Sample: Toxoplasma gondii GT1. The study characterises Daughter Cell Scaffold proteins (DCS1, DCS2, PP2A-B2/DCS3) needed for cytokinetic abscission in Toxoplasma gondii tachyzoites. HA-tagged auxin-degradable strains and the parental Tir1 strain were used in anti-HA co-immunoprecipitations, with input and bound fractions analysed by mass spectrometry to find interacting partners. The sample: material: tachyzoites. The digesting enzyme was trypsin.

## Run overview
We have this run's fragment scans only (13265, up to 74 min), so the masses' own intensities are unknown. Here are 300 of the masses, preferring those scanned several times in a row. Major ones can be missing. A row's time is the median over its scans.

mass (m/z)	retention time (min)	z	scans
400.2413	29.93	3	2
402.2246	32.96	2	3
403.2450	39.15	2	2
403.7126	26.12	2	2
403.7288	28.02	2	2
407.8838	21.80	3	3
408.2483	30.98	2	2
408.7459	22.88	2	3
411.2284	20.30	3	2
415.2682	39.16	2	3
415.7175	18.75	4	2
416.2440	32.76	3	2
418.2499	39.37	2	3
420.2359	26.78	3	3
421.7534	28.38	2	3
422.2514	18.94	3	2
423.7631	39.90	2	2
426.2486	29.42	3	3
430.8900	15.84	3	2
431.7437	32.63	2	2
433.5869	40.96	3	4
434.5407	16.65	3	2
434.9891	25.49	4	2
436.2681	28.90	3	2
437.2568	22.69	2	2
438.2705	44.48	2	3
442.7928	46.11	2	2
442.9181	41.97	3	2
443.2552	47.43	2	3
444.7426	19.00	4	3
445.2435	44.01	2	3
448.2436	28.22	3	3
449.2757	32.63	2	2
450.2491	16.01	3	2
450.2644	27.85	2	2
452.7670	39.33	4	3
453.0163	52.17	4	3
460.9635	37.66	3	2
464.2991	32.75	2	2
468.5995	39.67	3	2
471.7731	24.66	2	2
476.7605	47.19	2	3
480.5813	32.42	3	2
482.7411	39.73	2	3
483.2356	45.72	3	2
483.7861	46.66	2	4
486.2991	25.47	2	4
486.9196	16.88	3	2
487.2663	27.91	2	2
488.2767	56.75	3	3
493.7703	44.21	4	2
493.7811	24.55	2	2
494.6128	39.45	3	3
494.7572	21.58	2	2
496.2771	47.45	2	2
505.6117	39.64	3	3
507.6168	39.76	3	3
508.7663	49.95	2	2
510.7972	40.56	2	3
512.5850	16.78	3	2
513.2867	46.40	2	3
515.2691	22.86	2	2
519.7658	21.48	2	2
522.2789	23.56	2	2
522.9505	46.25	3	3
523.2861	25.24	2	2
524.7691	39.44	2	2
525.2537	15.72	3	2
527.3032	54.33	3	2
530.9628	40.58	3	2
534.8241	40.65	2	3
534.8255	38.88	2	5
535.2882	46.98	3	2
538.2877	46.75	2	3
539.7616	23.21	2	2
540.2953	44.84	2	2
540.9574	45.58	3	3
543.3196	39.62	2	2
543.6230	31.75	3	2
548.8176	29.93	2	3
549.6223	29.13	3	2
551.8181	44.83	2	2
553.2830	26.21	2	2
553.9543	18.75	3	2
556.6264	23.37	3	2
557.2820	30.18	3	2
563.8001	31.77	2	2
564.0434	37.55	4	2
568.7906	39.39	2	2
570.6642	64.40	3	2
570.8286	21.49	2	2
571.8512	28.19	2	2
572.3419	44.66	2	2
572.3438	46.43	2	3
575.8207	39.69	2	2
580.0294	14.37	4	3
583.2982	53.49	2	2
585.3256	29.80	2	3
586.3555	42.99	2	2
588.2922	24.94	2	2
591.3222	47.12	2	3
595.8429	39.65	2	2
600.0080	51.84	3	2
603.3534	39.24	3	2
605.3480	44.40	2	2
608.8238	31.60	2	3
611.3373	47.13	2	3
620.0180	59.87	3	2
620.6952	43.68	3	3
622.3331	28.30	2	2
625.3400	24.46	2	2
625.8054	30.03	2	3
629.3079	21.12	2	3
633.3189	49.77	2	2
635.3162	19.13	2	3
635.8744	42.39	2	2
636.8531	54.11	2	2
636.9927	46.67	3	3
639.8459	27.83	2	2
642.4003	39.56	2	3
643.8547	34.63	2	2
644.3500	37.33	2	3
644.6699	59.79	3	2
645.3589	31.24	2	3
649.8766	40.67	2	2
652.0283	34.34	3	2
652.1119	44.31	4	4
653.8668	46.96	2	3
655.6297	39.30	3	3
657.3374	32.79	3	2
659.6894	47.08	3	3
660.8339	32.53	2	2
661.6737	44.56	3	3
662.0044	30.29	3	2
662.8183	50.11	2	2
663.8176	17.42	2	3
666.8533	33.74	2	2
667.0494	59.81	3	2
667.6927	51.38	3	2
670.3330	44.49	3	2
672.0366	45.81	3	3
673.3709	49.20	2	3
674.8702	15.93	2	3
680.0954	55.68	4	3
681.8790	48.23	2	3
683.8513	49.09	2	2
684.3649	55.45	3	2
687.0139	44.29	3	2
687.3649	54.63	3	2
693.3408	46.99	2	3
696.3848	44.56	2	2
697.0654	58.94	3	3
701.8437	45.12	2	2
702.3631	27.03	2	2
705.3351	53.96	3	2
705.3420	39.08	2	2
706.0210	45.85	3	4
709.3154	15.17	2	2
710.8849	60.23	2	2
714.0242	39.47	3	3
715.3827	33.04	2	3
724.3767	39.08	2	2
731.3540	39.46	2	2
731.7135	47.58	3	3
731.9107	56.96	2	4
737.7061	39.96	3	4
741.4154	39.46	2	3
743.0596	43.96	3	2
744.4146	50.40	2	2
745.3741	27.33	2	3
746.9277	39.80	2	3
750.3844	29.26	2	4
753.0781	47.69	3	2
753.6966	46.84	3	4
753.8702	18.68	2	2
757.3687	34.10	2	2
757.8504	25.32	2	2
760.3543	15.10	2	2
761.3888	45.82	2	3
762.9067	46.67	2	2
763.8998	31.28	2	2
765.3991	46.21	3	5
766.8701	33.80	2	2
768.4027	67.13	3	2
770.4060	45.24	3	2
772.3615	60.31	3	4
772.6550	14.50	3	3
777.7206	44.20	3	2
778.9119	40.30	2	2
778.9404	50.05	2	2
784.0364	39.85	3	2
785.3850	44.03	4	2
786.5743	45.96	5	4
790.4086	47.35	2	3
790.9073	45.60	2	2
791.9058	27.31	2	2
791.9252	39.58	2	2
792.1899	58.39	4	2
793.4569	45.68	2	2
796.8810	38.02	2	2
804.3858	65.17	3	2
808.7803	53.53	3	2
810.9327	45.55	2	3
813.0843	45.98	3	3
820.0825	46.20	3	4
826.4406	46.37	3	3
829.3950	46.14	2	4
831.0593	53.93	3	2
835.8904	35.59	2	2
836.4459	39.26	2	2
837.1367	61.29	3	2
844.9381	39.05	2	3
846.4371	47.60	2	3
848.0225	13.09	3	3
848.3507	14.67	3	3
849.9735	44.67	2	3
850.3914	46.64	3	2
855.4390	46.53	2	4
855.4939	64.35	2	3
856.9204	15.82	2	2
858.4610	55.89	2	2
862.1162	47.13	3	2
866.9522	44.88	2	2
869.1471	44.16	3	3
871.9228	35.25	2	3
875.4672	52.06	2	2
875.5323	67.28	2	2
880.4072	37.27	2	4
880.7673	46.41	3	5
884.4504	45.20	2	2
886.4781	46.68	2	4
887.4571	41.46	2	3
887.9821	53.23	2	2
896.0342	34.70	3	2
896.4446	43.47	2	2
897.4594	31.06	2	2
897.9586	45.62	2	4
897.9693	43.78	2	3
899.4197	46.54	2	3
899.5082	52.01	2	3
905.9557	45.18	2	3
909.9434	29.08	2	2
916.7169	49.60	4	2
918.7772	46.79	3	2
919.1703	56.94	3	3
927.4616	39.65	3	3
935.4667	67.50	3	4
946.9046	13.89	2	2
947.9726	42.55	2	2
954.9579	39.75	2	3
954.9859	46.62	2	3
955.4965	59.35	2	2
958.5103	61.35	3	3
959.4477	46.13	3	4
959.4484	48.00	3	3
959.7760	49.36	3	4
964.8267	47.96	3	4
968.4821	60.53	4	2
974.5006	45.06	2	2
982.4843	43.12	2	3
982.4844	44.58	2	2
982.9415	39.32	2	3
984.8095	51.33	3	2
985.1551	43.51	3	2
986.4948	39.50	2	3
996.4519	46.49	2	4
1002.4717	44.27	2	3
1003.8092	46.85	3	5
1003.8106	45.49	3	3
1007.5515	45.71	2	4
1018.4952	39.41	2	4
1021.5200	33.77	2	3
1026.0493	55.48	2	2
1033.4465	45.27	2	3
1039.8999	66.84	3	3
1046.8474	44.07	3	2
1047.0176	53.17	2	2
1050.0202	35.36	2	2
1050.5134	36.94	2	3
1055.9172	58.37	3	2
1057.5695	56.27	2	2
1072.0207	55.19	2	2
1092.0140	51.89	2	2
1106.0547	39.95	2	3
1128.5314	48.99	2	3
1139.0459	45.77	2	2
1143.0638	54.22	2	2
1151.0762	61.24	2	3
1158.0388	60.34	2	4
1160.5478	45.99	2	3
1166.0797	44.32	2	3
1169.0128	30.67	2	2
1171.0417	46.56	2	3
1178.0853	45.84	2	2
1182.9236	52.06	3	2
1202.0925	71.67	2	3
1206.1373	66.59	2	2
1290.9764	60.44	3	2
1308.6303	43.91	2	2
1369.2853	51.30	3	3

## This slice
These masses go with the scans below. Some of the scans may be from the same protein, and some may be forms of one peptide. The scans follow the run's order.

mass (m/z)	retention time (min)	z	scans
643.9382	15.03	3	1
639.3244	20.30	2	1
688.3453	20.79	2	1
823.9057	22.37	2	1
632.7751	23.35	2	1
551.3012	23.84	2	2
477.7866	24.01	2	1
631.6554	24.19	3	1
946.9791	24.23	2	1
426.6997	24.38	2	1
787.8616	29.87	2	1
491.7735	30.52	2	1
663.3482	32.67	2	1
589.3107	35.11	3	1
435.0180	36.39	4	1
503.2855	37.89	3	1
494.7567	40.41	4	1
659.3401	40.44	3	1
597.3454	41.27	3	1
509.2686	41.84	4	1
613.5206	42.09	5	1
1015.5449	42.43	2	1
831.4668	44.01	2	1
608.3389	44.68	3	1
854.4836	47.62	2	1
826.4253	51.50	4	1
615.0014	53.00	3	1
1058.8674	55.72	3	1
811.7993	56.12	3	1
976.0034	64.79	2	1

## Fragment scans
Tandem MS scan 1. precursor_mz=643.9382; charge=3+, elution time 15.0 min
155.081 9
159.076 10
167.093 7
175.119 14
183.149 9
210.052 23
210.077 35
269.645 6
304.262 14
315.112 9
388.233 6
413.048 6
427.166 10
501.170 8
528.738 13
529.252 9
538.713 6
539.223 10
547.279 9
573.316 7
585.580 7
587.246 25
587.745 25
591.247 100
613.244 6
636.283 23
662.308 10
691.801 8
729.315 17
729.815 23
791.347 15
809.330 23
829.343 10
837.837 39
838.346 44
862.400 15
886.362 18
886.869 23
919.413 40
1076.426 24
Matched peaks:
m/z 591.247: y(18)^3
m/z 838.346: y(17)^2 iso1
m/z 919.413: y(9)
m/z 837.837: y(17)^2
m/z 636.283: y(13)^2
m/z 886.869: y(18)^2 iso1
m/z 809.330: y(16)^2
m/z 729.815: y(15)^2 iso1
m/z 886.362: y(18)^2
m/z 729.315: y(15)^2
m/z 862.400: y(8)
m/z 791.347: y(7)
m/z 175.119: y(1)
m/z 528.738: y(10)^2
m/z 662.308: y(6)
m/z 159.076: b(2)
m/z 829.343: y(17)-NH3^2
m/z 547.279: y(5)
m/z 315.112: int(PGC[Carbamidomethyl])
m/z 691.801: y(14)-H2O^2
Peptide: ASPGC[Carbamidomethyl]GEAGSHGAEDEATAR
Confidence: firm
Lower-ranked matches: n/a
Protein: Eukaryotic glutathione synthase, atp binding domain-containing protein (TGGT1_226800, S7UWP8)

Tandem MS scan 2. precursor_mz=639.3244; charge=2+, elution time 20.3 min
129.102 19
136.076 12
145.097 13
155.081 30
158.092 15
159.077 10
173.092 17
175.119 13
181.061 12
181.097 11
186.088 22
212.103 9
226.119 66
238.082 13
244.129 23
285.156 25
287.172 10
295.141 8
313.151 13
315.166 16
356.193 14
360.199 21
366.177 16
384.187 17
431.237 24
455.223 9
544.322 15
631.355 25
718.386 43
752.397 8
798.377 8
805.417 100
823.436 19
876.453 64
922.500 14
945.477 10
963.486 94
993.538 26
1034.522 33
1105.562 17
Matched peaks:
m/z 805.417: y(9)
m/z 963.486: y(11)
m/z 226.119: b(3)-H2O
m/z 876.453: y(10)
m/z 718.386: y(8)
m/z 1034.522: y(12)
m/z 155.081: b(2)-H2O
m/z 631.355: y(7)
m/z 431.237: y(5)
m/z 244.129: b(3)
m/z 186.088: int(GAG)
m/z 360.199: y(4)
m/z 1105.562: y(13)
m/z 173.092: b(2)
m/z 384.187: b(5)-H2O
m/z 315.166: b(4)
m/z 158.092: y(1)-NH3
m/z 544.322: y(6)
m/z 145.097: a(2)
m/z 175.119: y(1)
m/z 287.172: a(4)
m/z 945.477: y(11)-H2O
m/z 159.077: int(AS)
m/z 455.223: b(6)-H2O
Peptide: ATAASASSSLAGAGR
Confidence: firm
Lower-ranked matches: n/a
Protein: PH domain-containing protein (TGGT1_226340, S7UXI5)

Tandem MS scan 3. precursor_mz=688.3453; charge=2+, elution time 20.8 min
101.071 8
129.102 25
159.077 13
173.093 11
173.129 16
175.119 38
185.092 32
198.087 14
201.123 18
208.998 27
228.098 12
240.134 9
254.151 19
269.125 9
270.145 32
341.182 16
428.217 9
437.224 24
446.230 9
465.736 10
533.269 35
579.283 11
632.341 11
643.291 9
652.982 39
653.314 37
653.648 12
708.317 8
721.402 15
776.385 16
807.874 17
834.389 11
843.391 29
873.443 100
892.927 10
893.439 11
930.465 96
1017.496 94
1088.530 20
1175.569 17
Matched peaks:
m/z 873.443: y(9)
m/z 930.465: b(11)
m/z 1017.496: y(11)
m/z 175.119: y(1)
m/z 533.269: y(5)
m/z 185.092: int(PS)
m/z 270.145: b(3)-H2O
m/z 437.224: y(9)^2
m/z 1088.530: y(12)
m/z 201.123: b(2)
m/z 1175.569: y(13)
m/z 173.129: a(2)
m/z 776.385: y(8)
m/z 341.182: b(4)-H2O
m/z 159.077: int(SA)
m/z 632.341: y(6)
m/z 579.283: y(13)-H2O^2
m/z 465.736: y(10)^2
m/z 446.230: b(5)
m/z 428.217: b(5)-H2O
Peptide: LSSASGPSGVSAAER
Confidence: firm
Lower-ranked matches: n/a
Protein: PUB domain-containing protein (TGGT1_209100, S7VS99)

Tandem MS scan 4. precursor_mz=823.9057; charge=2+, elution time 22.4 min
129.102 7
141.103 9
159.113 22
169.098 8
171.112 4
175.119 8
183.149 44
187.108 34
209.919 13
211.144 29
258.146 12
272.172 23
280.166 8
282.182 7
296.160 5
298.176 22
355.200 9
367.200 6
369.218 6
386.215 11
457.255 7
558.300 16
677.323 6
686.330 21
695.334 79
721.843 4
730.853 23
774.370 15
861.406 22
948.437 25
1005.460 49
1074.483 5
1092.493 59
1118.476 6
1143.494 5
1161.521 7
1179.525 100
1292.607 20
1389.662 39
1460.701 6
Matched peaks:
m/z 1179.525: y(12)
m/z 695.334: y(14)^2
m/z 1092.493: y(11)
m/z 1005.460: y(10)
m/z 183.149: int(PL-CO)
m/z 1389.662: y(14)
m/z 187.108: b(2)
m/z 211.144: int(PL)
m/z 948.437: y(9)
m/z 730.853: y(15)^2
m/z 272.172: y(2)
m/z 159.113: a(2)
m/z 298.176: int(PLS)
m/z 861.406: y(8)
m/z 686.330: y(14)-H2O^2
m/z 1292.607: y(13)
m/z 558.300: y(5)
m/z 774.370: y(7)
m/z 258.146: b(3)
m/z 386.215: y(3)
m/z 355.200: b(4)
m/z 169.098: b(2)-H2O
m/z 280.166: int(PLS-H2O)
m/z 175.119: y(1)
m/z 1161.521: y(12)-H2O
m/z 457.255: y(4)
m/z 282.182: int(APL)
m/z 1460.701: y(15)
m/z 1074.483: y(11)-H2O
m/z 721.843: y(15)-H2O^2
m/z 171.112: int(VA)
Peptide: SVAPLSSGSSSETANPR
Confidence: firm
Lower-ranked matches: n/a
Protein: PH domain-containing protein (TGGT1_226340, S7UXI5)

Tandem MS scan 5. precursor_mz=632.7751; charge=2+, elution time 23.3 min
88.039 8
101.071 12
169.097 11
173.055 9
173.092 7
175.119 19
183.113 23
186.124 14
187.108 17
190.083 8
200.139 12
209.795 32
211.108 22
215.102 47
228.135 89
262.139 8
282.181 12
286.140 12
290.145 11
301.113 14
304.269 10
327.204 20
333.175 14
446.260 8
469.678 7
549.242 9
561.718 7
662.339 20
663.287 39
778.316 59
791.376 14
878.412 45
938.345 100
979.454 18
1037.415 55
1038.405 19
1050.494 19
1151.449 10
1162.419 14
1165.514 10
Matched peaks:
m/z 938.345: y(7)
m/z 228.135: b(2)
m/z 778.316: y(6)
m/z 1037.415: y(8)
m/z 663.287: y(5)
m/z 211.108: b(2)-NH3
m/z 327.204: b(3)
m/z 175.119: y(1)
m/z 200.139: a(2)
m/z 290.145: y(2)
m/z 1151.449: y(9)
m/z 549.242: y(4)
m/z 88.039: immonium D
m/z 469.678: y(7)^2
Peptide: LNVC[Carbamidomethyl]DNC[Carbamidomethyl]VDR
Confidence: firm
Lower-ranked matches: n/a
Protein: Acetyl-coenzyme A synthetase (TGGT1_266640, S7UHB7)
Another precursor seems to contribute: VDATSETDIADK (2+, m/z 632.80): b(2) 215.102, y(2) 262.139, b(3) 286.140, y(3) 333.175, y(4) 446.260, y(6) 662.339, y(7) 791.376, y(8) 878.412, y(9) 979.454, y(10) 1050.494

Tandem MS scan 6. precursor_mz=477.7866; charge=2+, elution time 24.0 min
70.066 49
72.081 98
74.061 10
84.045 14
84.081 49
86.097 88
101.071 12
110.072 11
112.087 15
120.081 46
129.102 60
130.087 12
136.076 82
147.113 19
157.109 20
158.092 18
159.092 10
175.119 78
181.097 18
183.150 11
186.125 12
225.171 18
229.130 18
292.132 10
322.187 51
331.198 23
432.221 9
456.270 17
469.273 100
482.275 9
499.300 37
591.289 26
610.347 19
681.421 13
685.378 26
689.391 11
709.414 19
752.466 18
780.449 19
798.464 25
Matched peaks:
m/z 469.273: p-NH3^2
m/z 72.081: immonium V
m/z 86.097: immonium L/I
m/z 175.119: y(1)
m/z 70.066: immonium P
m/z 499.300: y(5)
m/z 685.378: y(6)
m/z 798.464: y(7)
m/z 157.109: y(1)-H2O
m/z 780.449: b(7)
m/z 610.347: b(5)
m/z 709.414: b(6)
m/z 158.092: y(1)-NH3
m/z 229.130: y(2)-NH3
m/z 456.270: b(3)
m/z 112.087: immonium R-NH3
m/z 681.421: a(6)
m/z 159.092: immonium W
m/z 482.275: y(5)-NH3
Peptide: RLWPGVAR
Confidence: firm
Lower-ranked matches: n/a
Protein: Acetyl-coenzyme A synthetase (TGGT1_266640, S7UHB7)

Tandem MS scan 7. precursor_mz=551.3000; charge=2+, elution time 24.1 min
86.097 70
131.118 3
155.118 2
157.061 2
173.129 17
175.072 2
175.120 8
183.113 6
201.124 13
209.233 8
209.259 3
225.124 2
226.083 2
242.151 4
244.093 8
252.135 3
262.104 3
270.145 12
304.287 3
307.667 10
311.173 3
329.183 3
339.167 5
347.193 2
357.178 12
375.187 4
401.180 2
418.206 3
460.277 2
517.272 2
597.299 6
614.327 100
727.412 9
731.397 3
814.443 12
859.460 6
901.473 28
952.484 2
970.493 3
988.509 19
Matched peaks:
m/z 614.327: y(5)
m/z 86.097: immonium L/I
m/z 901.473: y(8)
m/z 988.509: y(9)
m/z 173.129: a(2)
m/z 201.124: b(2)
m/z 357.178: b(4)-H2O
m/z 814.443: y(7)
m/z 270.145: b(3)-H2O
m/z 307.667: y(5)^2
m/z 727.412: y(6)
m/z 175.120: y(1)
m/z 244.093: int(NE)
m/z 597.299: y(5)-NH3
m/z 183.113: b(2)-H2O
m/z 375.187: b(4)
m/z 418.206: y(3)
m/z 311.173: int(PVN)
m/z 970.493: y(9)-H2O
m/z 262.104: int(SSS)
m/z 175.072: int(SS)
m/z 347.193: a(4)
m/z 517.272: y(4)
m/z 401.180: y(3)-NH3
m/z 157.061: int(SS-H2O)
m/z 226.083: int(NE-H2O)
Peptide: ISSSLPVNER
Confidence: firm
Lower-ranked matches: n/a
Protein: Acetyl-coenzyme A synthetase (TGGT1_266640, S7UHB7)

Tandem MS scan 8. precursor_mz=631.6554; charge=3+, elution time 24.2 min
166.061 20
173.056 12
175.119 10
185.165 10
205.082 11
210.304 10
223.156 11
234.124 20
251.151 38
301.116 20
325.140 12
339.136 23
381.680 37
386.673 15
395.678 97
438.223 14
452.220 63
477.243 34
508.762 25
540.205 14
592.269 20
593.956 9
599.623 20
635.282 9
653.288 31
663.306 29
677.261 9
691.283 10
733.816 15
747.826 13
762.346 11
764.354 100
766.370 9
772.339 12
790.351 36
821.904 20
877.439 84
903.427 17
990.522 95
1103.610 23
Matched peaks:
m/z 764.354: y(7)
m/z 395.678: b(7)^2
m/z 990.522: y(9)
m/z 877.439: y(8)
m/z 452.220: b(8)^2
m/z 251.151: b(2)
m/z 790.351: b(7)
m/z 477.243: y(4)
m/z 653.288: b(6)
m/z 663.306: y(6)
m/z 508.762: b(9)^2
m/z 1103.610: y(10)
m/z 821.904: y(15)^2
m/z 592.269: y(5)
m/z 903.427: b(8)
m/z 386.673: b(7)-H2O^2
m/z 772.339: b(7)-H2O
m/z 223.156: a(2)
m/z 175.119: y(1)
m/z 635.282: b(6)-H2O
m/z 593.956: y(16)^3
Peptide: IHDAESHILITADQSSR
Confidence: firm
Lower-ranked matches: n/a
Protein: Acetyl-coenzyme A synthetase (TGGT1_266640, S7UHB7)

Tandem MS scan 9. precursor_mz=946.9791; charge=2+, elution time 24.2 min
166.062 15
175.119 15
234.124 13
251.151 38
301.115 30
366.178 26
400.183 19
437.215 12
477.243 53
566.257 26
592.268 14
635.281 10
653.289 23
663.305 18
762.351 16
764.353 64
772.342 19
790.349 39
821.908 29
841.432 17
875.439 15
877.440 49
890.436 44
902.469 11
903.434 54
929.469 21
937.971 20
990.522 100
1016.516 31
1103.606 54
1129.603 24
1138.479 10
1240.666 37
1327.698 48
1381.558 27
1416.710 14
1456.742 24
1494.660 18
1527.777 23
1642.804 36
The same neutral mass as scan 8, in a different charge state and at about the same time. Recurring here: that scan's y(4), y(5), y(6), y(7), y(8), y(9), y(10) and y(15)^2.
Matched peaks:
m/z 990.522: y(9)
m/z 764.353: y(7)
m/z 1103.606: y(10)
m/z 903.434: b(8)
m/z 477.243: y(4)
m/z 877.440: y(8)
m/z 1327.698: y(12)
m/z 890.436: y(16)^2
m/z 790.349: b(7)
m/z 251.151: b(2)
m/z 1240.666: y(11)
m/z 1642.804: y(15)
m/z 1016.516: b(9)
m/z 821.908: y(15)^2
m/z 366.178: b(3)
m/z 566.257: b(5)
m/z 1129.603: b(10)
m/z 1456.742: y(13)
m/z 1527.777: y(14)
m/z 653.289: b(6)
m/z 937.971: p-H2O^2
m/z 772.342: b(7)-H2O
m/z 663.305: y(6)
m/z 762.351: a(7)
m/z 175.119: y(1)
m/z 875.439: a(8)
m/z 1416.710: b(13)
m/z 592.268: y(5)
m/z 437.215: b(4)
m/z 635.281: b(6)-H2O
Peptide: IHDAESHILITADQSSR
Confidence: firm
Lower-ranked matches: n/a
Protein: Acetyl-coenzyme A synthetase (TGGT1_266640, S7UHB7)

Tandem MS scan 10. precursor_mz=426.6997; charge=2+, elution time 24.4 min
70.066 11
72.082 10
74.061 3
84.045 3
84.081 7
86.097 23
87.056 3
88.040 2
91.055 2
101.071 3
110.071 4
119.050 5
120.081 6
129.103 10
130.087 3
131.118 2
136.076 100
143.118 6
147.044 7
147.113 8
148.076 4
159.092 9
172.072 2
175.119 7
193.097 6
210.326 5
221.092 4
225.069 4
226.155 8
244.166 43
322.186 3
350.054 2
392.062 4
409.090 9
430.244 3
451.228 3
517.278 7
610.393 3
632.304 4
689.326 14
Matched peaks:
m/z 136.076: immonium Y
m/z 244.166: y(2)
m/z 689.326: y(6)
m/z 70.066: immonium P
m/z 129.103: y(1)-H2O
m/z 159.092: immonium W
m/z 147.113: y(1)
m/z 226.155: y(2)-H2O
m/z 84.081: immonium K-NH3
m/z 517.278: y(4)
m/z 193.097: a(2)
m/z 221.092: b(2)
m/z 632.304: y(5)
m/z 130.087: y(1)-NH3
m/z 430.244: y(3)
m/z 88.040: immonium D
Peptide: YGDSWPK
Confidence: firm
Lower-ranked matches: n/a
Protein: Acetyl-coenzyme A synthetase (TGGT1_266640, S7UHB7)

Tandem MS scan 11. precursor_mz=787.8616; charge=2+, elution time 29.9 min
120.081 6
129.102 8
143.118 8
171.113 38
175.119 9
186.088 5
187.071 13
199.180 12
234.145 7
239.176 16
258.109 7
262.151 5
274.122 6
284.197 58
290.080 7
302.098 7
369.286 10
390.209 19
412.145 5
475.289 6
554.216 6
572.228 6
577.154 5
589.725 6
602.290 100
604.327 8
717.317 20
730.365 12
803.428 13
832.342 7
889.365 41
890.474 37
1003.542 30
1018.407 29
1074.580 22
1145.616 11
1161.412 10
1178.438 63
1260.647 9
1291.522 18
Matched peaks:
m/z 602.290: y(5)
m/z 1178.438: y(10)
m/z 284.197: b(3)
m/z 889.365: y(8)
m/z 171.113: b(2)
m/z 1018.407: y(9)
m/z 717.317: y(6)
m/z 390.209: y(3)
m/z 1291.522: y(11)
m/z 187.071: int(EG)
m/z 1161.412: y(10)-NH3
m/z 175.119: y(1)
m/z 143.118: a(2)
m/z 290.080: int(C[Carbamidomethyl]E)
m/z 302.098: int(EGD)
m/z 832.342: y(7)
m/z 589.725: y(10)^2
m/z 274.122: int(IC[Carbamidomethyl])
m/z 262.151: y(2)
Peptide: VALIC[Carbamidomethyl]EGDDPDQSR
Confidence: firm
Lower-ranked matches: n/a
Protein: Acetyl-coenzyme A synthetase (TGGT1_266640, S7UHB7)

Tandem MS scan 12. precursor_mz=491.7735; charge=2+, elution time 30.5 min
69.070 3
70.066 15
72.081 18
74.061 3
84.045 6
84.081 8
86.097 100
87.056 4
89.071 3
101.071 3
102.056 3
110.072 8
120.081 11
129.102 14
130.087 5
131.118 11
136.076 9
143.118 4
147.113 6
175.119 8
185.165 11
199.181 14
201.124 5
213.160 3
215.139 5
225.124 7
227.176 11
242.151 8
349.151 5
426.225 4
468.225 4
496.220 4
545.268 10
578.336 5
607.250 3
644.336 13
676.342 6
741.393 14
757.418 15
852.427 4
Matched peaks:
m/z 86.097: immonium L/I
m/z 72.081: immonium V
m/z 129.102: y(1)-H2O
m/z 741.393: y(6)
m/z 120.081: immonium F
m/z 136.076: immonium Y
m/z 84.081: immonium K-NH3
m/z 242.151: b(2)
m/z 225.124: b(2)-NH3
m/z 147.113: y(1)
m/z 84.045: immonium Q-NH3
m/z 349.151: int(YAN)
m/z 578.336: y(5)
m/z 130.087: y(1)-NH3
m/z 87.056: immonium N
m/z 496.220: int(YANF)
m/z 852.427: y(7)-NH3
m/z 101.071: immonium Q
Peptide: IQYANFVK
Confidence: good
Lower-ranked matches: n/a
Protein: Calmodulin (TGGT1_269442, S7V4T6)

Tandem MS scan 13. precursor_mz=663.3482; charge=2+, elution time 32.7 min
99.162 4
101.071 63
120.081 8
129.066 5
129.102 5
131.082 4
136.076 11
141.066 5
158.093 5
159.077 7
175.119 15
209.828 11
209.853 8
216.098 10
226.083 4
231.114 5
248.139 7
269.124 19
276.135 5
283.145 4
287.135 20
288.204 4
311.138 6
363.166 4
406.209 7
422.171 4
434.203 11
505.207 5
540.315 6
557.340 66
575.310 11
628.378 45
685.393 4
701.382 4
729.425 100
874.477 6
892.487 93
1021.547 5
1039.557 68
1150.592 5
Matched peaks:
m/z 729.425: y(7)
m/z 892.487: y(8)
m/z 1039.557: y(9)
m/z 557.340: y(5)
m/z 101.071: immonium Q
m/z 628.378: y(6)
m/z 287.135: b(3)
m/z 269.124: b(3)-H2O
m/z 175.119: y(1)
m/z 434.203: b(4)
m/z 575.310: y(10)-H2O^2
m/z 136.076: immonium Y
m/z 216.098: int(SQ)
m/z 120.081: immonium F
m/z 248.139: int(QF-CO)
m/z 159.077: b(2)
m/z 406.209: a(4)
m/z 311.138: int(FY)
m/z 540.315: y(5)-NH3
m/z 874.477: y(8)-H2O
m/z 276.135: int(QF)
m/z 1150.592: y(10)-NH3
m/z 141.066: b(2)-H2O
m/z 158.093: y(1)-NH3
m/z 1021.547: y(9)-H2O
m/z 131.082: a(2)
m/z 288.204: y(2)
m/z 283.145: int(FY-CO)
m/z 363.166: int(SQF)
Peptide: ASQFYTAPTALR
Confidence: firm
Lower-ranked matches: n/a
Protein: Acetyl-coenzyme A synthetase (TGGT1_266640, S7UHB7)

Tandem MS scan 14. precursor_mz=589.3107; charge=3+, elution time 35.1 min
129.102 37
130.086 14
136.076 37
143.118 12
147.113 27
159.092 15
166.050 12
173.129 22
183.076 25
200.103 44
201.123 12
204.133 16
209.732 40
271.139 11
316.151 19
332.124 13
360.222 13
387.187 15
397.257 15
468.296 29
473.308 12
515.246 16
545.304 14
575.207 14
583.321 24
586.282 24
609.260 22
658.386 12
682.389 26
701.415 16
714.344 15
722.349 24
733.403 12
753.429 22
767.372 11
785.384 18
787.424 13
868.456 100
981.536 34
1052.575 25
Matched peaks:
m/z 200.103: b(2)
m/z 129.102: y(1)-H2O
m/z 468.296: y(4)
m/z 147.113: y(1)
m/z 682.389: y(6)
m/z 183.076: b(2)-NH3
m/z 583.321: y(5)
m/z 586.282: b(6)
m/z 753.429: y(7)
m/z 316.151: int(SDL)
m/z 785.384: b(8)
m/z 515.246: b(5)
m/z 387.187: int(SDLA)
m/z 397.257: y(3)
m/z 714.344: b(7)
m/z 130.086: y(1)-NH3
m/z 271.139: int(AQA)
m/z 767.372: b(8)-H2O
Peptide: AQSDLAQALNAVDAHLK as its M+1 isotope
Confidence: good
Lower-ranked matches: n/a
Protein: Putative elongation factor 1-gamma (TGGT1_300140, A0A125YG44)

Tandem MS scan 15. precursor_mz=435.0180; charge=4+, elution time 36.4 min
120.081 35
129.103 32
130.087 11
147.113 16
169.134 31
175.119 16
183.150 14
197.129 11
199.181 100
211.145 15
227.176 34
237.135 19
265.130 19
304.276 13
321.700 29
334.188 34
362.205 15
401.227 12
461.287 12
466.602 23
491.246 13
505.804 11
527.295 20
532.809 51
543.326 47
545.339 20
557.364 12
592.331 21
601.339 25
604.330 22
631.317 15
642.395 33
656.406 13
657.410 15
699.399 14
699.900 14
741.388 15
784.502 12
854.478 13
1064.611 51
Matched peaks:
m/z 199.181: a(2)
m/z 1064.611: y(9)
m/z 532.809: y(9)^2
m/z 227.176: b(2)
m/z 334.188: int(PVH)
m/z 129.103: y(1)-H2O
m/z 169.134: int(PV-CO)
m/z 601.339: y(10)^2
m/z 466.602: y(12)^3
m/z 604.330: y(5)
m/z 592.331: y(10)-H2O^2
m/z 237.135: int(VH)
m/z 147.113: y(1)
m/z 211.145: int(IP)
m/z 741.388: y(6)
m/z 362.205: y(3)
m/z 657.410: int(PVHPLL)
m/z 183.150: int(IP-CO)
m/z 699.900: y(12)^2 iso1
m/z 699.399: y(12)^2
m/z 491.246: y(4)
m/z 854.478: y(7)
m/z 461.287: int(HPLL)
m/z 401.227: y(10)^3
m/z 130.087: y(1)-NH3
m/z 197.129: int(PV)
Peptide: LLIPVHPLLHIESQK
Confidence: firm
Lower-ranked matches: n/a
Protein: PH domain-containing protein (TGGT1_226340, S7UXI5)

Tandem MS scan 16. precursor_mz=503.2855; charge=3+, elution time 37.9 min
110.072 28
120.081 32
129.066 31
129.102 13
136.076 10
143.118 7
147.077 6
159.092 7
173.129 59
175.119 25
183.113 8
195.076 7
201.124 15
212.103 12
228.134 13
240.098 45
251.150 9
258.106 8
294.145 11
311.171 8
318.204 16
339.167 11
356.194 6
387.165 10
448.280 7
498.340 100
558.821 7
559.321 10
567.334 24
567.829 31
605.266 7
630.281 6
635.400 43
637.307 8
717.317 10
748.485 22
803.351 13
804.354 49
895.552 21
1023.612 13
Matched peaks:
m/z 498.340: y(4)
m/z 240.098: b(2)-H2O
m/z 635.400: y(5)
m/z 120.081: immonium F
m/z 567.829: y(9)-NH3^2
m/z 110.072: immonium H
m/z 175.119: y(1)
m/z 748.485: y(6)
m/z 895.552: y(7)
m/z 318.204: y(5)^2
m/z 1023.612: y(8)
m/z 228.134: int(QV)
m/z 339.167: b(3)-H2O
m/z 251.150: int(LH)
m/z 258.106: b(2)
m/z 448.280: y(7)^2
m/z 356.194: int(QVQ)
Peptide: EQVQQFLHPLLR
Confidence: firm
Lower-ranked matches: n/a
Protein: PUB domain-containing protein (TGGT1_209100, S7VS99)

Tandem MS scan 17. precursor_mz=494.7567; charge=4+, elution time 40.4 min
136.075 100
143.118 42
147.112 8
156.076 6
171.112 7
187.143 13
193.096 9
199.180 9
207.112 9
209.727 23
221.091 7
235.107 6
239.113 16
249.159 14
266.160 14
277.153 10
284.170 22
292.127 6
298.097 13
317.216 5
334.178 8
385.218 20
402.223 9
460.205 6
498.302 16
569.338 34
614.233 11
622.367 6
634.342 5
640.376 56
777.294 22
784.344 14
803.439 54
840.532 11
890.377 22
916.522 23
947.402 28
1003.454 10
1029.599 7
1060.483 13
Matched peaks:
m/z 136.075: immonium Y
m/z 640.376: y(6)
m/z 803.439: y(7)
m/z 143.118: a(2)
m/z 569.338: y(5)
m/z 947.402: b(9)
m/z 916.522: y(8)
m/z 284.170: y(2)
m/z 385.218: y(3)
m/z 498.302: y(4)
m/z 239.113: int(TH)
m/z 249.159: int(YL-CO)
m/z 784.344: b(8)
m/z 266.160: y(2)-H2O
m/z 298.097: int(C[Carbamidomethyl]H)
m/z 1060.483: b(10)
m/z 277.153: int(YL)
m/z 193.096: int(GY-CO)
m/z 207.112: int(YA-CO)
m/z 402.223: y(7)^2
m/z 147.112: y(1)
m/z 1029.599: y(9)
m/z 221.091: int(GY)
m/z 171.112: b(2)
m/z 622.367: y(6)-H2O
m/z 235.107: int(YA)
m/z 292.127: int(AGY)
Peptide: GLC[Carbamidomethyl]HSTAGYLLYAALTHK
Confidence: firm
Lower-ranked matches: n/a
Protein: Acetyl-coenzyme A synthetase (TGGT1_266640, S7UHB7)

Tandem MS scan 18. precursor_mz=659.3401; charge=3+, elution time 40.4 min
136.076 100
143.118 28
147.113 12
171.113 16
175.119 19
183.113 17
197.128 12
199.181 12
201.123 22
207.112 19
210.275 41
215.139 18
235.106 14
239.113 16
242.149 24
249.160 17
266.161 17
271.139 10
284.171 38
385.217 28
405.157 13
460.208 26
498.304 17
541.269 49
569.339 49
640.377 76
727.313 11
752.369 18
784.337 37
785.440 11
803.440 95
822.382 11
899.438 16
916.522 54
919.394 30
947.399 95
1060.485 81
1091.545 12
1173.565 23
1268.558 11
Same neutral mass as scan 17, at another charge and at about the same time. Recurring here: that scan's y(1), y(2), y(3), y(4), y(5), y(6), y(7) and y(8).
Matched peaks:
m/z 136.076: immonium Y
m/z 803.440: y(7)
m/z 947.399: b(9)
m/z 1060.485: b(10)
m/z 640.377: y(6)
m/z 916.522: y(8)
m/z 569.339: y(5)
m/z 284.171: y(2)
m/z 784.337: b(8)
m/z 143.118: a(2)
m/z 385.217: y(3)
m/z 1173.565: b(11)
m/z 207.112: int(YA-CO)
m/z 215.139: int(LT)
m/z 266.161: y(2)-H2O
m/z 498.304: y(4)
m/z 239.113: int(TH)
m/z 171.113: b(2)
m/z 235.106: int(YA)
m/z 197.128: int(LT-H2O)
m/z 147.113: y(1)
m/z 727.313: b(7)
Peptide: GLC[Carbamidomethyl]HSTAGYLLYAALTHK
Confidence: firm
Lower-ranked matches: n/a
Protein: Acetyl-coenzyme A synthetase (TGGT1_266640, S7UHB7)

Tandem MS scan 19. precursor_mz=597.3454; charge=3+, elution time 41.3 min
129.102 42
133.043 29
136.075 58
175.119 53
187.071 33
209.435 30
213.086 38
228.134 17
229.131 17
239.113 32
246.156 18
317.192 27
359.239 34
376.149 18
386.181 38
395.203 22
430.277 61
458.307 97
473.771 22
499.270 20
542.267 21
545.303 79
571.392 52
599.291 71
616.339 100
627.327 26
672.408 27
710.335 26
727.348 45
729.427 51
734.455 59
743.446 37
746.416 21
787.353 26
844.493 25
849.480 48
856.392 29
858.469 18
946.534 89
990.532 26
Matched peaks:
m/z 458.307: y(4)
m/z 946.534: y(8)
m/z 734.455: y(6)
m/z 136.075: immonium Y
m/z 175.119: y(1)
m/z 571.392: y(5)
m/z 849.480: y(7)
m/z 213.086: int(PD)
m/z 743.446: b(7)
m/z 359.239: y(3)
m/z 672.408: b(6)
m/z 844.493: b(8)
m/z 473.771: y(8)^2
m/z 376.149: int(PDY)
m/z 246.156: y(2)
m/z 229.131: y(2)-NH3
Peptide: KYIGPIATPDYIVIAR
Confidence: firm
Lower-ranked matches: n/a
Protein: Acetyl-coenzyme A synthetase (TGGT1_266640, S7UHB7)
Another precursor seems to contribute: GEVQQTC[Carbamidomethyl]EELADLAAR (3+, m/z 597.28): b(2) 187.071, y(3) 317.192, y(4) 430.277, y(5) 545.303, y(6) 616.339, y(7) 729.427, y(8) 858.469

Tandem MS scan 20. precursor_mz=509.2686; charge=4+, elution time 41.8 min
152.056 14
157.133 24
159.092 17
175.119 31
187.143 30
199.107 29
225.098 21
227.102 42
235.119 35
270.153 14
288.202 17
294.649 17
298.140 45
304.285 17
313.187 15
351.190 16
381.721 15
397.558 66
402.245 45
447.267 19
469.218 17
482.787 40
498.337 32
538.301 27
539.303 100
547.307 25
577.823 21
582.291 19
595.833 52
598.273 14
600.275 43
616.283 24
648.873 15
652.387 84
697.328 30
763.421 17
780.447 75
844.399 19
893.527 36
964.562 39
Matched peaks:
m/z 539.303: y(4)
m/z 652.387: y(5)
m/z 780.447: y(6)
m/z 397.558: y(10)^3
m/z 595.833: y(10)^2
m/z 298.140: int(PEA)
m/z 402.245: y(3)
m/z 227.102: int(PE)
m/z 482.787: y(8)^2
m/z 964.562: y(8)
m/z 893.527: y(7)
m/z 235.119: int(PH)
m/z 175.119: y(1)
m/z 697.328: int(PHSFLD)
m/z 199.107: int(PE-CO)
m/z 538.301: y(9)-H2O^2
m/z 547.307: y(9)^2
m/z 616.283: b(5)
m/z 225.098: int(HS)
m/z 447.267: y(7)^2
m/z 844.399: b(7)
m/z 469.218: b(4)
m/z 763.421: y(6)-NH3
m/z 288.202: y(2)
m/z 313.187: int(ALQ)
m/z 270.153: y(4)^2
m/z 598.273: b(5)-H2O
Peptide: FPHSFLDPEALQLHNLR
Confidence: firm
Lower-ranked matches: n/a
Protein: PUB domain-containing protein (TGGT1_209100, S7VS99)

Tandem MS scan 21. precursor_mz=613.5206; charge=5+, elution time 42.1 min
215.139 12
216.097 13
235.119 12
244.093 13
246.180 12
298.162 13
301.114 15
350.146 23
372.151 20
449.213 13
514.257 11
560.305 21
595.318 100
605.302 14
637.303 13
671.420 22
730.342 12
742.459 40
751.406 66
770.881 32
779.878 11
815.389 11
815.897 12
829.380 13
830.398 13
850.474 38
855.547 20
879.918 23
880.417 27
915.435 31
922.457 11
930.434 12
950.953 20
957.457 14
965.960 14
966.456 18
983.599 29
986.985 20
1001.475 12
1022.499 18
Matched peaks:
m/z 595.318: y(5)
m/z 751.406: y(7)
m/z 850.474: y(8)
m/z 770.881: b(14)-H2O^2
m/z 350.146: int(PHD)
m/z 986.985: b(18)^2
m/z 1022.499: b(19)^2
m/z 449.213: int(VPHD)
m/z 298.162: y(5)^2
m/z 215.139: b(2)
m/z 246.180: y(2)
m/z 922.457: b(17)^2
Peptide: LTTAEIEHALVQHDDVAEAAVVGVPHDVK
Confidence: good
Lower-ranked matches: n/a
Protein: Acetyl-coenzyme A synthetase (TGGT1_266640, S7UHB7)

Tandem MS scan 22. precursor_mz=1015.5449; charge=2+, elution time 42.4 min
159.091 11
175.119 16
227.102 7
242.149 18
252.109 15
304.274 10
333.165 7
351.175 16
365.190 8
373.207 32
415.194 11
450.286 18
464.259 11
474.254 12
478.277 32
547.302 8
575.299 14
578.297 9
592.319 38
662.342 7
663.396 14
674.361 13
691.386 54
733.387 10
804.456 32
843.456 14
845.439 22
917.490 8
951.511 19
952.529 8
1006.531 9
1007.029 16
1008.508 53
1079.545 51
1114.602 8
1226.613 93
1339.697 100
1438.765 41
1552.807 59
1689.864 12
Matched peaks:
m/z 1339.697: y(13)
m/z 1226.613: y(12)
m/z 1552.807: y(15)
m/z 691.386: b(7)
m/z 1008.508: y(10)
m/z 1079.545: y(11)
m/z 1438.765: y(14)
m/z 592.319: b(6)
m/z 478.277: b(5)
m/z 845.439: y(16)^2
m/z 242.149: b(3)
m/z 175.119: y(1)
m/z 351.175: int(VHN)
m/z 1007.029: p-NH3^2
m/z 252.109: int(HN)
m/z 663.396: a(7)
m/z 674.361: b(7)-NH3
m/z 1689.864: y(16)
m/z 464.259: int(HNVI)
m/z 733.387: y(7)
m/z 1006.531: p-H2O^2
m/z 365.190: int(GAVH)
m/z 662.342: y(6)
Peptide: IGAVHNVIFAGFAASSLAER
Confidence: firm
Lower-ranked matches: n/a
Protein: Acetyl-coenzyme A synthetase (TGGT1_266640, S7UHB7)

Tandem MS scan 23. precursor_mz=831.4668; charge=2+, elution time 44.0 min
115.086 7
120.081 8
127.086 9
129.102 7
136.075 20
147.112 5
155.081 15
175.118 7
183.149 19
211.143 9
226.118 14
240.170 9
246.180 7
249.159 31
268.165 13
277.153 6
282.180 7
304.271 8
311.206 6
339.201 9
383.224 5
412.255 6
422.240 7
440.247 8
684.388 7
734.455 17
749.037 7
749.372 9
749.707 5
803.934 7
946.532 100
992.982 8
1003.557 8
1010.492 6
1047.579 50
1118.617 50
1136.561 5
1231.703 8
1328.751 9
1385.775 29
Relative to scan 19, this peptide measures about 128.10 Da lighter. Recurring here: scan 19's y(1), y(6) and y(8).
Matched peaks:
m/z 946.532: y(8)
m/z 1047.579: y(9)
m/z 1118.617: y(10)
m/z 249.159: a(2)
m/z 1385.775: y(13)
m/z 136.075: immonium Y
m/z 183.149: int(PI-CO)
m/z 734.455: y(6)
m/z 155.081: int(GP)
m/z 268.165: int(IGP)
m/z 339.201: int(GPIA)
m/z 127.086: int(GP-CO)
m/z 1328.751: y(12)
m/z 211.143: int(PI)
m/z 1231.703: y(11)
m/z 684.388: y(13)-H2O^2
m/z 282.180: int(PIA)
m/z 175.118: y(1)
m/z 277.153: b(2)
m/z 383.224: int(PIAT)
Peptide: YIGPIATPDYIVIAR
Confidence: firm
Lower-ranked matches: n/a
Protein: Acetyl-coenzyme A synthetase (TGGT1_266640, S7UHB7)

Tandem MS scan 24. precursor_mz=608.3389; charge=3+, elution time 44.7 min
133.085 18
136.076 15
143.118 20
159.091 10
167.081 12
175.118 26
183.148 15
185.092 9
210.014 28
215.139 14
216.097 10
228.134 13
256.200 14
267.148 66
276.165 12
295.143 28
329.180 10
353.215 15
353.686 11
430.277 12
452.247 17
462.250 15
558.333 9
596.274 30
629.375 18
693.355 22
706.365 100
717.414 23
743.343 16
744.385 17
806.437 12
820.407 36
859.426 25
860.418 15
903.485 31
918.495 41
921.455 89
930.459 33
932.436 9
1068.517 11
Matched peaks:
m/z 930.459: y(9)
m/z 175.118: y(1)
m/z 859.426: y(8)
m/z 629.375: y(6)
m/z 228.134: b(2)
m/z 430.277: y(4)
m/z 329.180: b(3)
m/z 558.333: y(5)
Peptide: LNTLPAALVADDAQAALR
Confidence: firm
Lower-ranked matches: n/a
Protein: PH domain-containing protein (TGGT1_226340, S7UXI5)

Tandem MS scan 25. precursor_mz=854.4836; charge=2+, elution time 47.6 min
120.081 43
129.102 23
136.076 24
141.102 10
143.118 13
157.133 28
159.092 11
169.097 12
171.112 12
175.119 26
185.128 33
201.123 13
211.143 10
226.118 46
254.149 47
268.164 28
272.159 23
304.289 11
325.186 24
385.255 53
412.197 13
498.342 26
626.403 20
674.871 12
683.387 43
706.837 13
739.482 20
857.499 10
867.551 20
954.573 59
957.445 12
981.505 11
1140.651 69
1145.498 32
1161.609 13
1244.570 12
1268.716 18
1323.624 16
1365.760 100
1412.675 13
Matched peaks:
m/z 1365.760: y(11)
m/z 1140.651: y(9)
m/z 954.573: y(8)
m/z 385.255: y(3)
m/z 254.149: b(3)-H2O
m/z 226.118: int(PQ)
m/z 683.387: y(11)^2
m/z 185.128: b(2)
m/z 157.133: a(2)
m/z 498.342: y(4)
m/z 175.119: y(1)
m/z 325.186: b(4)-H2O
m/z 272.159: b(3)
m/z 739.482: y(6)
m/z 626.403: y(5)
m/z 867.551: y(7)
m/z 1268.716: y(10)
m/z 201.123: int(LS)
m/z 412.197: int(PQW)
m/z 169.097: int(AP)
m/z 674.871: y(11)-NH3^2
m/z 159.092: immonium W
m/z 141.102: int(AP-CO)
m/z 211.143: int(LP)
Peptide: ALSAPQWSQLQLPLR
Confidence: firm
Lower-ranked matches: n/a
Protein: PUB domain-containing protein (TGGT1_209100, S7VS99)

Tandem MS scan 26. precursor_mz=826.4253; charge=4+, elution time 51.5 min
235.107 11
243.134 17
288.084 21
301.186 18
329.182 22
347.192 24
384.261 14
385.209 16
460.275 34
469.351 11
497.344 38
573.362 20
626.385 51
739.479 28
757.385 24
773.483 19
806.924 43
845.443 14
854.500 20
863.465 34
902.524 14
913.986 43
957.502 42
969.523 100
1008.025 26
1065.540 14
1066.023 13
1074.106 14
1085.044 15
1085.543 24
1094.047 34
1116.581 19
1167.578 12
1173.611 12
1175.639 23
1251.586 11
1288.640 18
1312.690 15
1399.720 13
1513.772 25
Matched peaks:
m/z 969.523: b(9)
m/z 626.385: b(6)
m/z 913.986: y(16)^2
m/z 806.924: y(14)^2
m/z 957.502: y(17)^2
m/z 497.344: b(5)
m/z 1094.047: y(20)^2
m/z 460.275: y(4)
m/z 863.465: y(15)^2
m/z 739.479: b(7)
m/z 1008.025: y(18)^2
m/z 1513.772: y(13)
m/z 1085.543: y(20)-NH3^2
m/z 757.385: y(13)^2
m/z 347.192: y(3)
m/z 1175.639: y(10)
m/z 329.182: y(3)-H2O
m/z 854.500: b(8)
m/z 573.362: y(5)
m/z 1116.581: b(10)
m/z 773.483: y(7)
m/z 1288.640: b(12)
m/z 243.134: int(LE)
m/z 385.209: int(AALE)
m/z 1312.690: y(11)
m/z 1085.044: y(20)-H2O^2
m/z 384.261: b(4)
m/z 1065.540: y(19)^2
m/z 902.524: y(8)
m/z 1399.720: y(12)
m/z 1173.611: b(11)
m/z 1167.578: y(21)^2
m/z 469.351: a(5)
Peptide: KIAALEIDDFGDTSTLVNSHC[Carbamidomethyl]LESLIIEAK
Confidence: firm
Lower-ranked matches: n/a
Protein: Acetyl-coenzyme A synthetase (TGGT1_266640, S7UHB7)

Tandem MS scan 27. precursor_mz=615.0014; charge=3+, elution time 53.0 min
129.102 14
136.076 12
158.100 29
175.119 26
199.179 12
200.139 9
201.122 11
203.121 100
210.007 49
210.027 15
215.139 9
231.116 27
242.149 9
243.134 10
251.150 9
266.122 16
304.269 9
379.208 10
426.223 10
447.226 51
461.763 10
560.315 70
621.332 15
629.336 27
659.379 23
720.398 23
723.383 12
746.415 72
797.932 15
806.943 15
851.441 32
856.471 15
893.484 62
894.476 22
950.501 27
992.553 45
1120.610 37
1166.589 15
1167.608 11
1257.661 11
Matched peaks:
m/z 203.121: a(2)
m/z 746.415: y(7)
m/z 560.315: y(5)
m/z 893.484: y(8)
m/z 447.226: y(4)
m/z 992.553: y(9)
m/z 1120.610: y(10)
m/z 851.441: b(7)
m/z 950.501: b(8)
m/z 231.116: b(2)
m/z 629.336: y(11)^2
m/z 175.119: y(1)
m/z 659.379: y(6)
m/z 266.122: int(HQ)
m/z 806.943: y(14)^2
m/z 856.471: y(15)^2
m/z 797.932: y(14)-H2O^2
m/z 1166.589: b(10)-H2O
m/z 723.383: b(6)
m/z 201.122: int(LS)
m/z 1257.661: y(11)
m/z 426.223: b(7)^2
m/z 379.208: int(LHQ)
m/z 243.134: int(EL)
m/z 215.139: int(EL-CO)
m/z 251.150: int(LH)
Peptide: MVELLHQVFSVLSNAR
Confidence: firm
Lower-ranked matches: n/a
Protein: PH domain-containing protein (TGGT1_226340, S7UXI5)

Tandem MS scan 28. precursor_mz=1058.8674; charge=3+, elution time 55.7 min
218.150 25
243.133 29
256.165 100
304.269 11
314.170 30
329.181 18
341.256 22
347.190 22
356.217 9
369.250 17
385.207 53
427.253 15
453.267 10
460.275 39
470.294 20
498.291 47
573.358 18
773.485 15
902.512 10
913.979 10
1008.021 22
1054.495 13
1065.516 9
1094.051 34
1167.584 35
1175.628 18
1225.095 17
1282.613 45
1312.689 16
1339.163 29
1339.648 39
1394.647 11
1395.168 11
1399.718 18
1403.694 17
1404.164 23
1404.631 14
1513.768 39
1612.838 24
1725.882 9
Against scan 26, this peptide measures about 128.09 Da lighter. Recurring here: scan 26's y(10), y(11), y(12), y(13), y(16)^2, y(18)^2, y(20)^2 and y(21)^2. Shifted by that mass: that scan's b(4) to 256.165 (b(3) here), b(5) to 369.250 (b(4) here), b(6) to 498.291 (b(5) here).
Matched peaks:
m/z 256.165: b(3)
m/z 385.207: int(AALE)
m/z 498.291: b(5)
m/z 1282.613: y(23)^2
m/z 460.275: y(4)
m/z 1513.768: y(13)
m/z 1167.584: y(21)^2
m/z 1094.051: y(20)^2
m/z 314.170: int(ALE)
m/z 1339.163: y(24)^2
m/z 243.133: int(LE)
m/z 218.150: y(2)
m/z 1612.838: y(14)
m/z 341.256: a(4)
m/z 1008.021: y(18)^2
m/z 347.190: y(3)
m/z 470.294: a(5)
m/z 1175.628: y(10)
m/z 329.181: y(3)-H2O
m/z 1399.718: y(12)
m/z 573.358: y(5)
m/z 1403.694: y(25)^2
m/z 1225.095: y(22)^2
m/z 369.250: b(4)
m/z 1312.689: y(11)
m/z 773.485: y(7)
m/z 427.253: int(ALEI)
m/z 1395.168: y(25)-NH3^2
m/z 1394.647: y(25)-H2O^2
m/z 913.979: y(16)^2
m/z 902.512: y(8)
m/z 356.217: int(LEI)
Peptide: IAALEIDDFGDTSTLVNSHC[Carbamidomethyl]LESLIIEAK
Confidence: firm
Lower-ranked matches: n/a
Protein: Acetyl-coenzyme A synthetase (TGGT1_266640, S7UHB7)

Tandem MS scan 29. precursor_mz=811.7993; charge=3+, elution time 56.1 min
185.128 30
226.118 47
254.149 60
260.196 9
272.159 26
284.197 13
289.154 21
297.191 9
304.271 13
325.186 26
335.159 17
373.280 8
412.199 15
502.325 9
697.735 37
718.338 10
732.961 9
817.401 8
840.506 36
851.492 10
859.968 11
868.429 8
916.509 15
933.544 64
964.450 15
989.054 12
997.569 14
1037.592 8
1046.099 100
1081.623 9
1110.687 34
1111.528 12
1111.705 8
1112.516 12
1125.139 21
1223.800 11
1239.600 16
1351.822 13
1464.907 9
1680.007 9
Relative to scan 25, the neutral mass is about 725.42 Da heavier. Shared peaks include that scan's b(2) and b(3). Moved by the same mass, divided by the ion's charge: that scan's y(3) to 1110.687 (y(9) here), y(5) to 1351.822 (y(11) here), y(6) to 1464.907 (y(12) here), y(8) to 1680.007 (y(14) here), y(11)^2 to 1046.099 (y(17)^2 here).
Matched peaks:
m/z 1046.099: y(17)^2
m/z 933.544: y(15)^2
m/z 254.149: b(3)-H2O
m/z 226.118: int(PQ)
m/z 840.506: y(14)^2
m/z 1110.687: y(9)
m/z 185.128: b(2)
m/z 272.159: b(3)
m/z 325.186: b(4)-H2O
m/z 1125.139: y(19)^2
m/z 412.199: int(PQW)
m/z 997.569: y(16)^2
m/z 1351.822: y(11)
m/z 989.054: y(16)-NH3^2
m/z 732.961: y(12)^2
m/z 502.325: y(4)
m/z 1680.007: y(14)
m/z 1464.907: y(12)
m/z 260.196: y(2)
m/z 1081.623: y(18)^2
m/z 373.280: y(3)
m/z 1037.592: y(17)-NH3^2
Peptide: ALSAPQWSQLQLPLRLEELLK
Confidence: firm
Lower-ranked matches: n/a
Protein: PUB domain-containing protein (TGGT1_209100, S7VS99)
Another precursor seems to contribute: LGLVQFFVLDEADR (2+, m/z 811.43): b(3) 284.197, y(6) 718.338, y(7) 817.401, y(10) 1239.600

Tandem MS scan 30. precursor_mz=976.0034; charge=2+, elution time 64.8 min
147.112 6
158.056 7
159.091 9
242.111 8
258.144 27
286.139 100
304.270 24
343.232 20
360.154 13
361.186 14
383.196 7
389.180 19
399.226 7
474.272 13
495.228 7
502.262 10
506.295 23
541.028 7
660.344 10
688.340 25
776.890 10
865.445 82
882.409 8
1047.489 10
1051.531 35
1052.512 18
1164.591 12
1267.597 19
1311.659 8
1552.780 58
Matched peaks:
m/z 286.139: b(3)
m/z 865.445: y(7)
m/z 1552.780: y(13)
m/z 1051.531: y(8)
m/z 258.144: a(3)
m/z 688.340: int(PSGFLW)
m/z 506.295: y(4)
m/z 343.232: y(3)
m/z 389.180: int(PSGF)
m/z 360.154: int(PFD)
m/z 1164.591: y(9)
m/z 502.262: int(PSGFL)
m/z 776.890: y(13)^2
m/z 159.091: immonium W
m/z 1311.659: y(10)
m/z 242.111: int(PSG)
m/z 399.226: b(4)
m/z 147.112: y(1)
Peptide: DGIIPSGFLWPFDYPVK
Confidence: firm
Lower-ranked matches: n/a
Protein: Uncharacterized protein (TGGT1_217480, S7WHL4)

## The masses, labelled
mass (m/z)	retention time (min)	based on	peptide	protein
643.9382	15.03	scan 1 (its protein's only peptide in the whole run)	ASPGC[Carbamidomethyl]GEAGSHGAEDEATAR	Eukaryotic glutathione synthase, atp binding domain-containing protein (S7UWP8) (rests on one peptide)
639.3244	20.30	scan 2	ATAASASSSLAGAGR	PH domain-containing protein (S7UXI5)
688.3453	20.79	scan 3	LSSASGPSGVSAAER	PUB domain-containing protein (S7VS99)
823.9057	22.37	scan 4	SVAPLSSGSSSETANPR	PH domain-containing protein (S7UXI5)
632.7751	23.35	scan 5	LNVC[Carbamidomethyl]DNC[Carbamidomethyl]VDR	Acetyl-coenzyme A synthetase (S7UHB7)
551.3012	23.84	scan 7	ISSSLPVNER	Acetyl-coenzyme A synthetase (S7UHB7)
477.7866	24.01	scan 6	RLWPGVAR	Acetyl-coenzyme A synthetase (S7UHB7)
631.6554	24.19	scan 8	IHDAESHILITADQSSR	Acetyl-coenzyme A synthetase (S7UHB7)
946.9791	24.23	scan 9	IHDAESHILITADQSSR	Acetyl-coenzyme A synthetase (S7UHB7)
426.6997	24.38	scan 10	YGDSWPK	Acetyl-coenzyme A synthetase (S7UHB7)
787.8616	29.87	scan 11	VALIC[Carbamidomethyl]EGDDPDQSR	Acetyl-coenzyme A synthetase (S7UHB7)
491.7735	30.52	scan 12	IQYANFVK	Calmodulin (S7V4T6)
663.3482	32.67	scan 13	ASQFYTAPTALR	Acetyl-coenzyme A synthetase (S7UHB7)
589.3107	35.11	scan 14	AQSDLAQALNAVDAHLK as its M+1 isotope	Putative elongation factor 1-gamma (A0A125YG44)
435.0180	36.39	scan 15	LLIPVHPLLHIESQK	PH domain-containing protein (S7UXI5)
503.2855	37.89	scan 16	EQVQQFLHPLLR	PUB domain-containing protein (S7VS99)
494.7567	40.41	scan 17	GLC[Carbamidomethyl]HSTAGYLLYAALTHK	Acetyl-coenzyme A synthetase (S7UHB7)
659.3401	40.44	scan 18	GLC[Carbamidomethyl]HSTAGYLLYAALTHK	Acetyl-coenzyme A synthetase (S7UHB7)
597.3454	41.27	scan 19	KYIGPIATPDYIVIAR	Acetyl-coenzyme A synthetase (S7UHB7)
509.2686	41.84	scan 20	FPHSFLDPEALQLHNLR	PUB domain-containing protein (S7VS99)
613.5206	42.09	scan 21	LTTAEIEHALVQHDDVAEAAVVGVPHDVK	Acetyl-coenzyme A synthetase (S7UHB7)
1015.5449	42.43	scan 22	IGAVHNVIFAGFAASSLAER	Acetyl-coenzyme A synthetase (S7UHB7)
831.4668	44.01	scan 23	YIGPIATPDYIVIAR	Acetyl-coenzyme A synthetase (S7UHB7)
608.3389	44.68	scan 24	LNTLPAALVADDAQAALR	PH domain-containing protein (S7UXI5)
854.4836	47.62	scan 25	ALSAPQWSQLQLPLR	PUB domain-containing protein (S7VS99)
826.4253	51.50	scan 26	KIAALEIDDFGDTSTLVNSHC[Carbamidomethyl]LESLIIEAK	Acetyl-coenzyme A synthetase (S7UHB7)
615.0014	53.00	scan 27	MVELLHQVFSVLSNAR	PH domain-containing protein (S7UXI5)
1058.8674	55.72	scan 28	IAALEIDDFGDTSTLVNSHC[Carbamidomethyl]LESLIIEAK	Acetyl-coenzyme A synthetase (S7UHB7)
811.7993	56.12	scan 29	ALSAPQWSQLQLPLRLEELLK	PUB domain-containing protein (S7VS99)
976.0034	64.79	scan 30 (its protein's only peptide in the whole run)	DGIIPSGFLWPFDYPVK	Uncharacterized protein (S7WHL4) (rests on one peptide)

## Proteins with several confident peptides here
- Scans 2, 4, 15, 24 and 27: 5 peptides of PH domain-containing protein (TGGT1_226340, S7UXI5). These scans cover residues 36-52, 565-579, 850-865 and 1101-1133 of its 1163 residues.
- Scans 3, 16, 20, 25 and 29: 5 peptides of PUB domain-containing protein (TGGT1_209100, S7VS99). These scans cover residues 51-71, 443-454, 508-524 and 583-597 of its 620 residues.
- Scans 5, 6, 7, 8, 9, 10, 11, 13, 17, 18, 19, 21, 22, 23, 26 and 28: 14 peptides of Acetyl-coenzyme A synthetase (TGGT1_266640, S7UHB7). These scans cover residues 54-63, 132-141, 150-163, 212-248, 329-346, 407-418, 423-429, 526-533, 585-613, 643-658 and 675-704 of its 714 residues.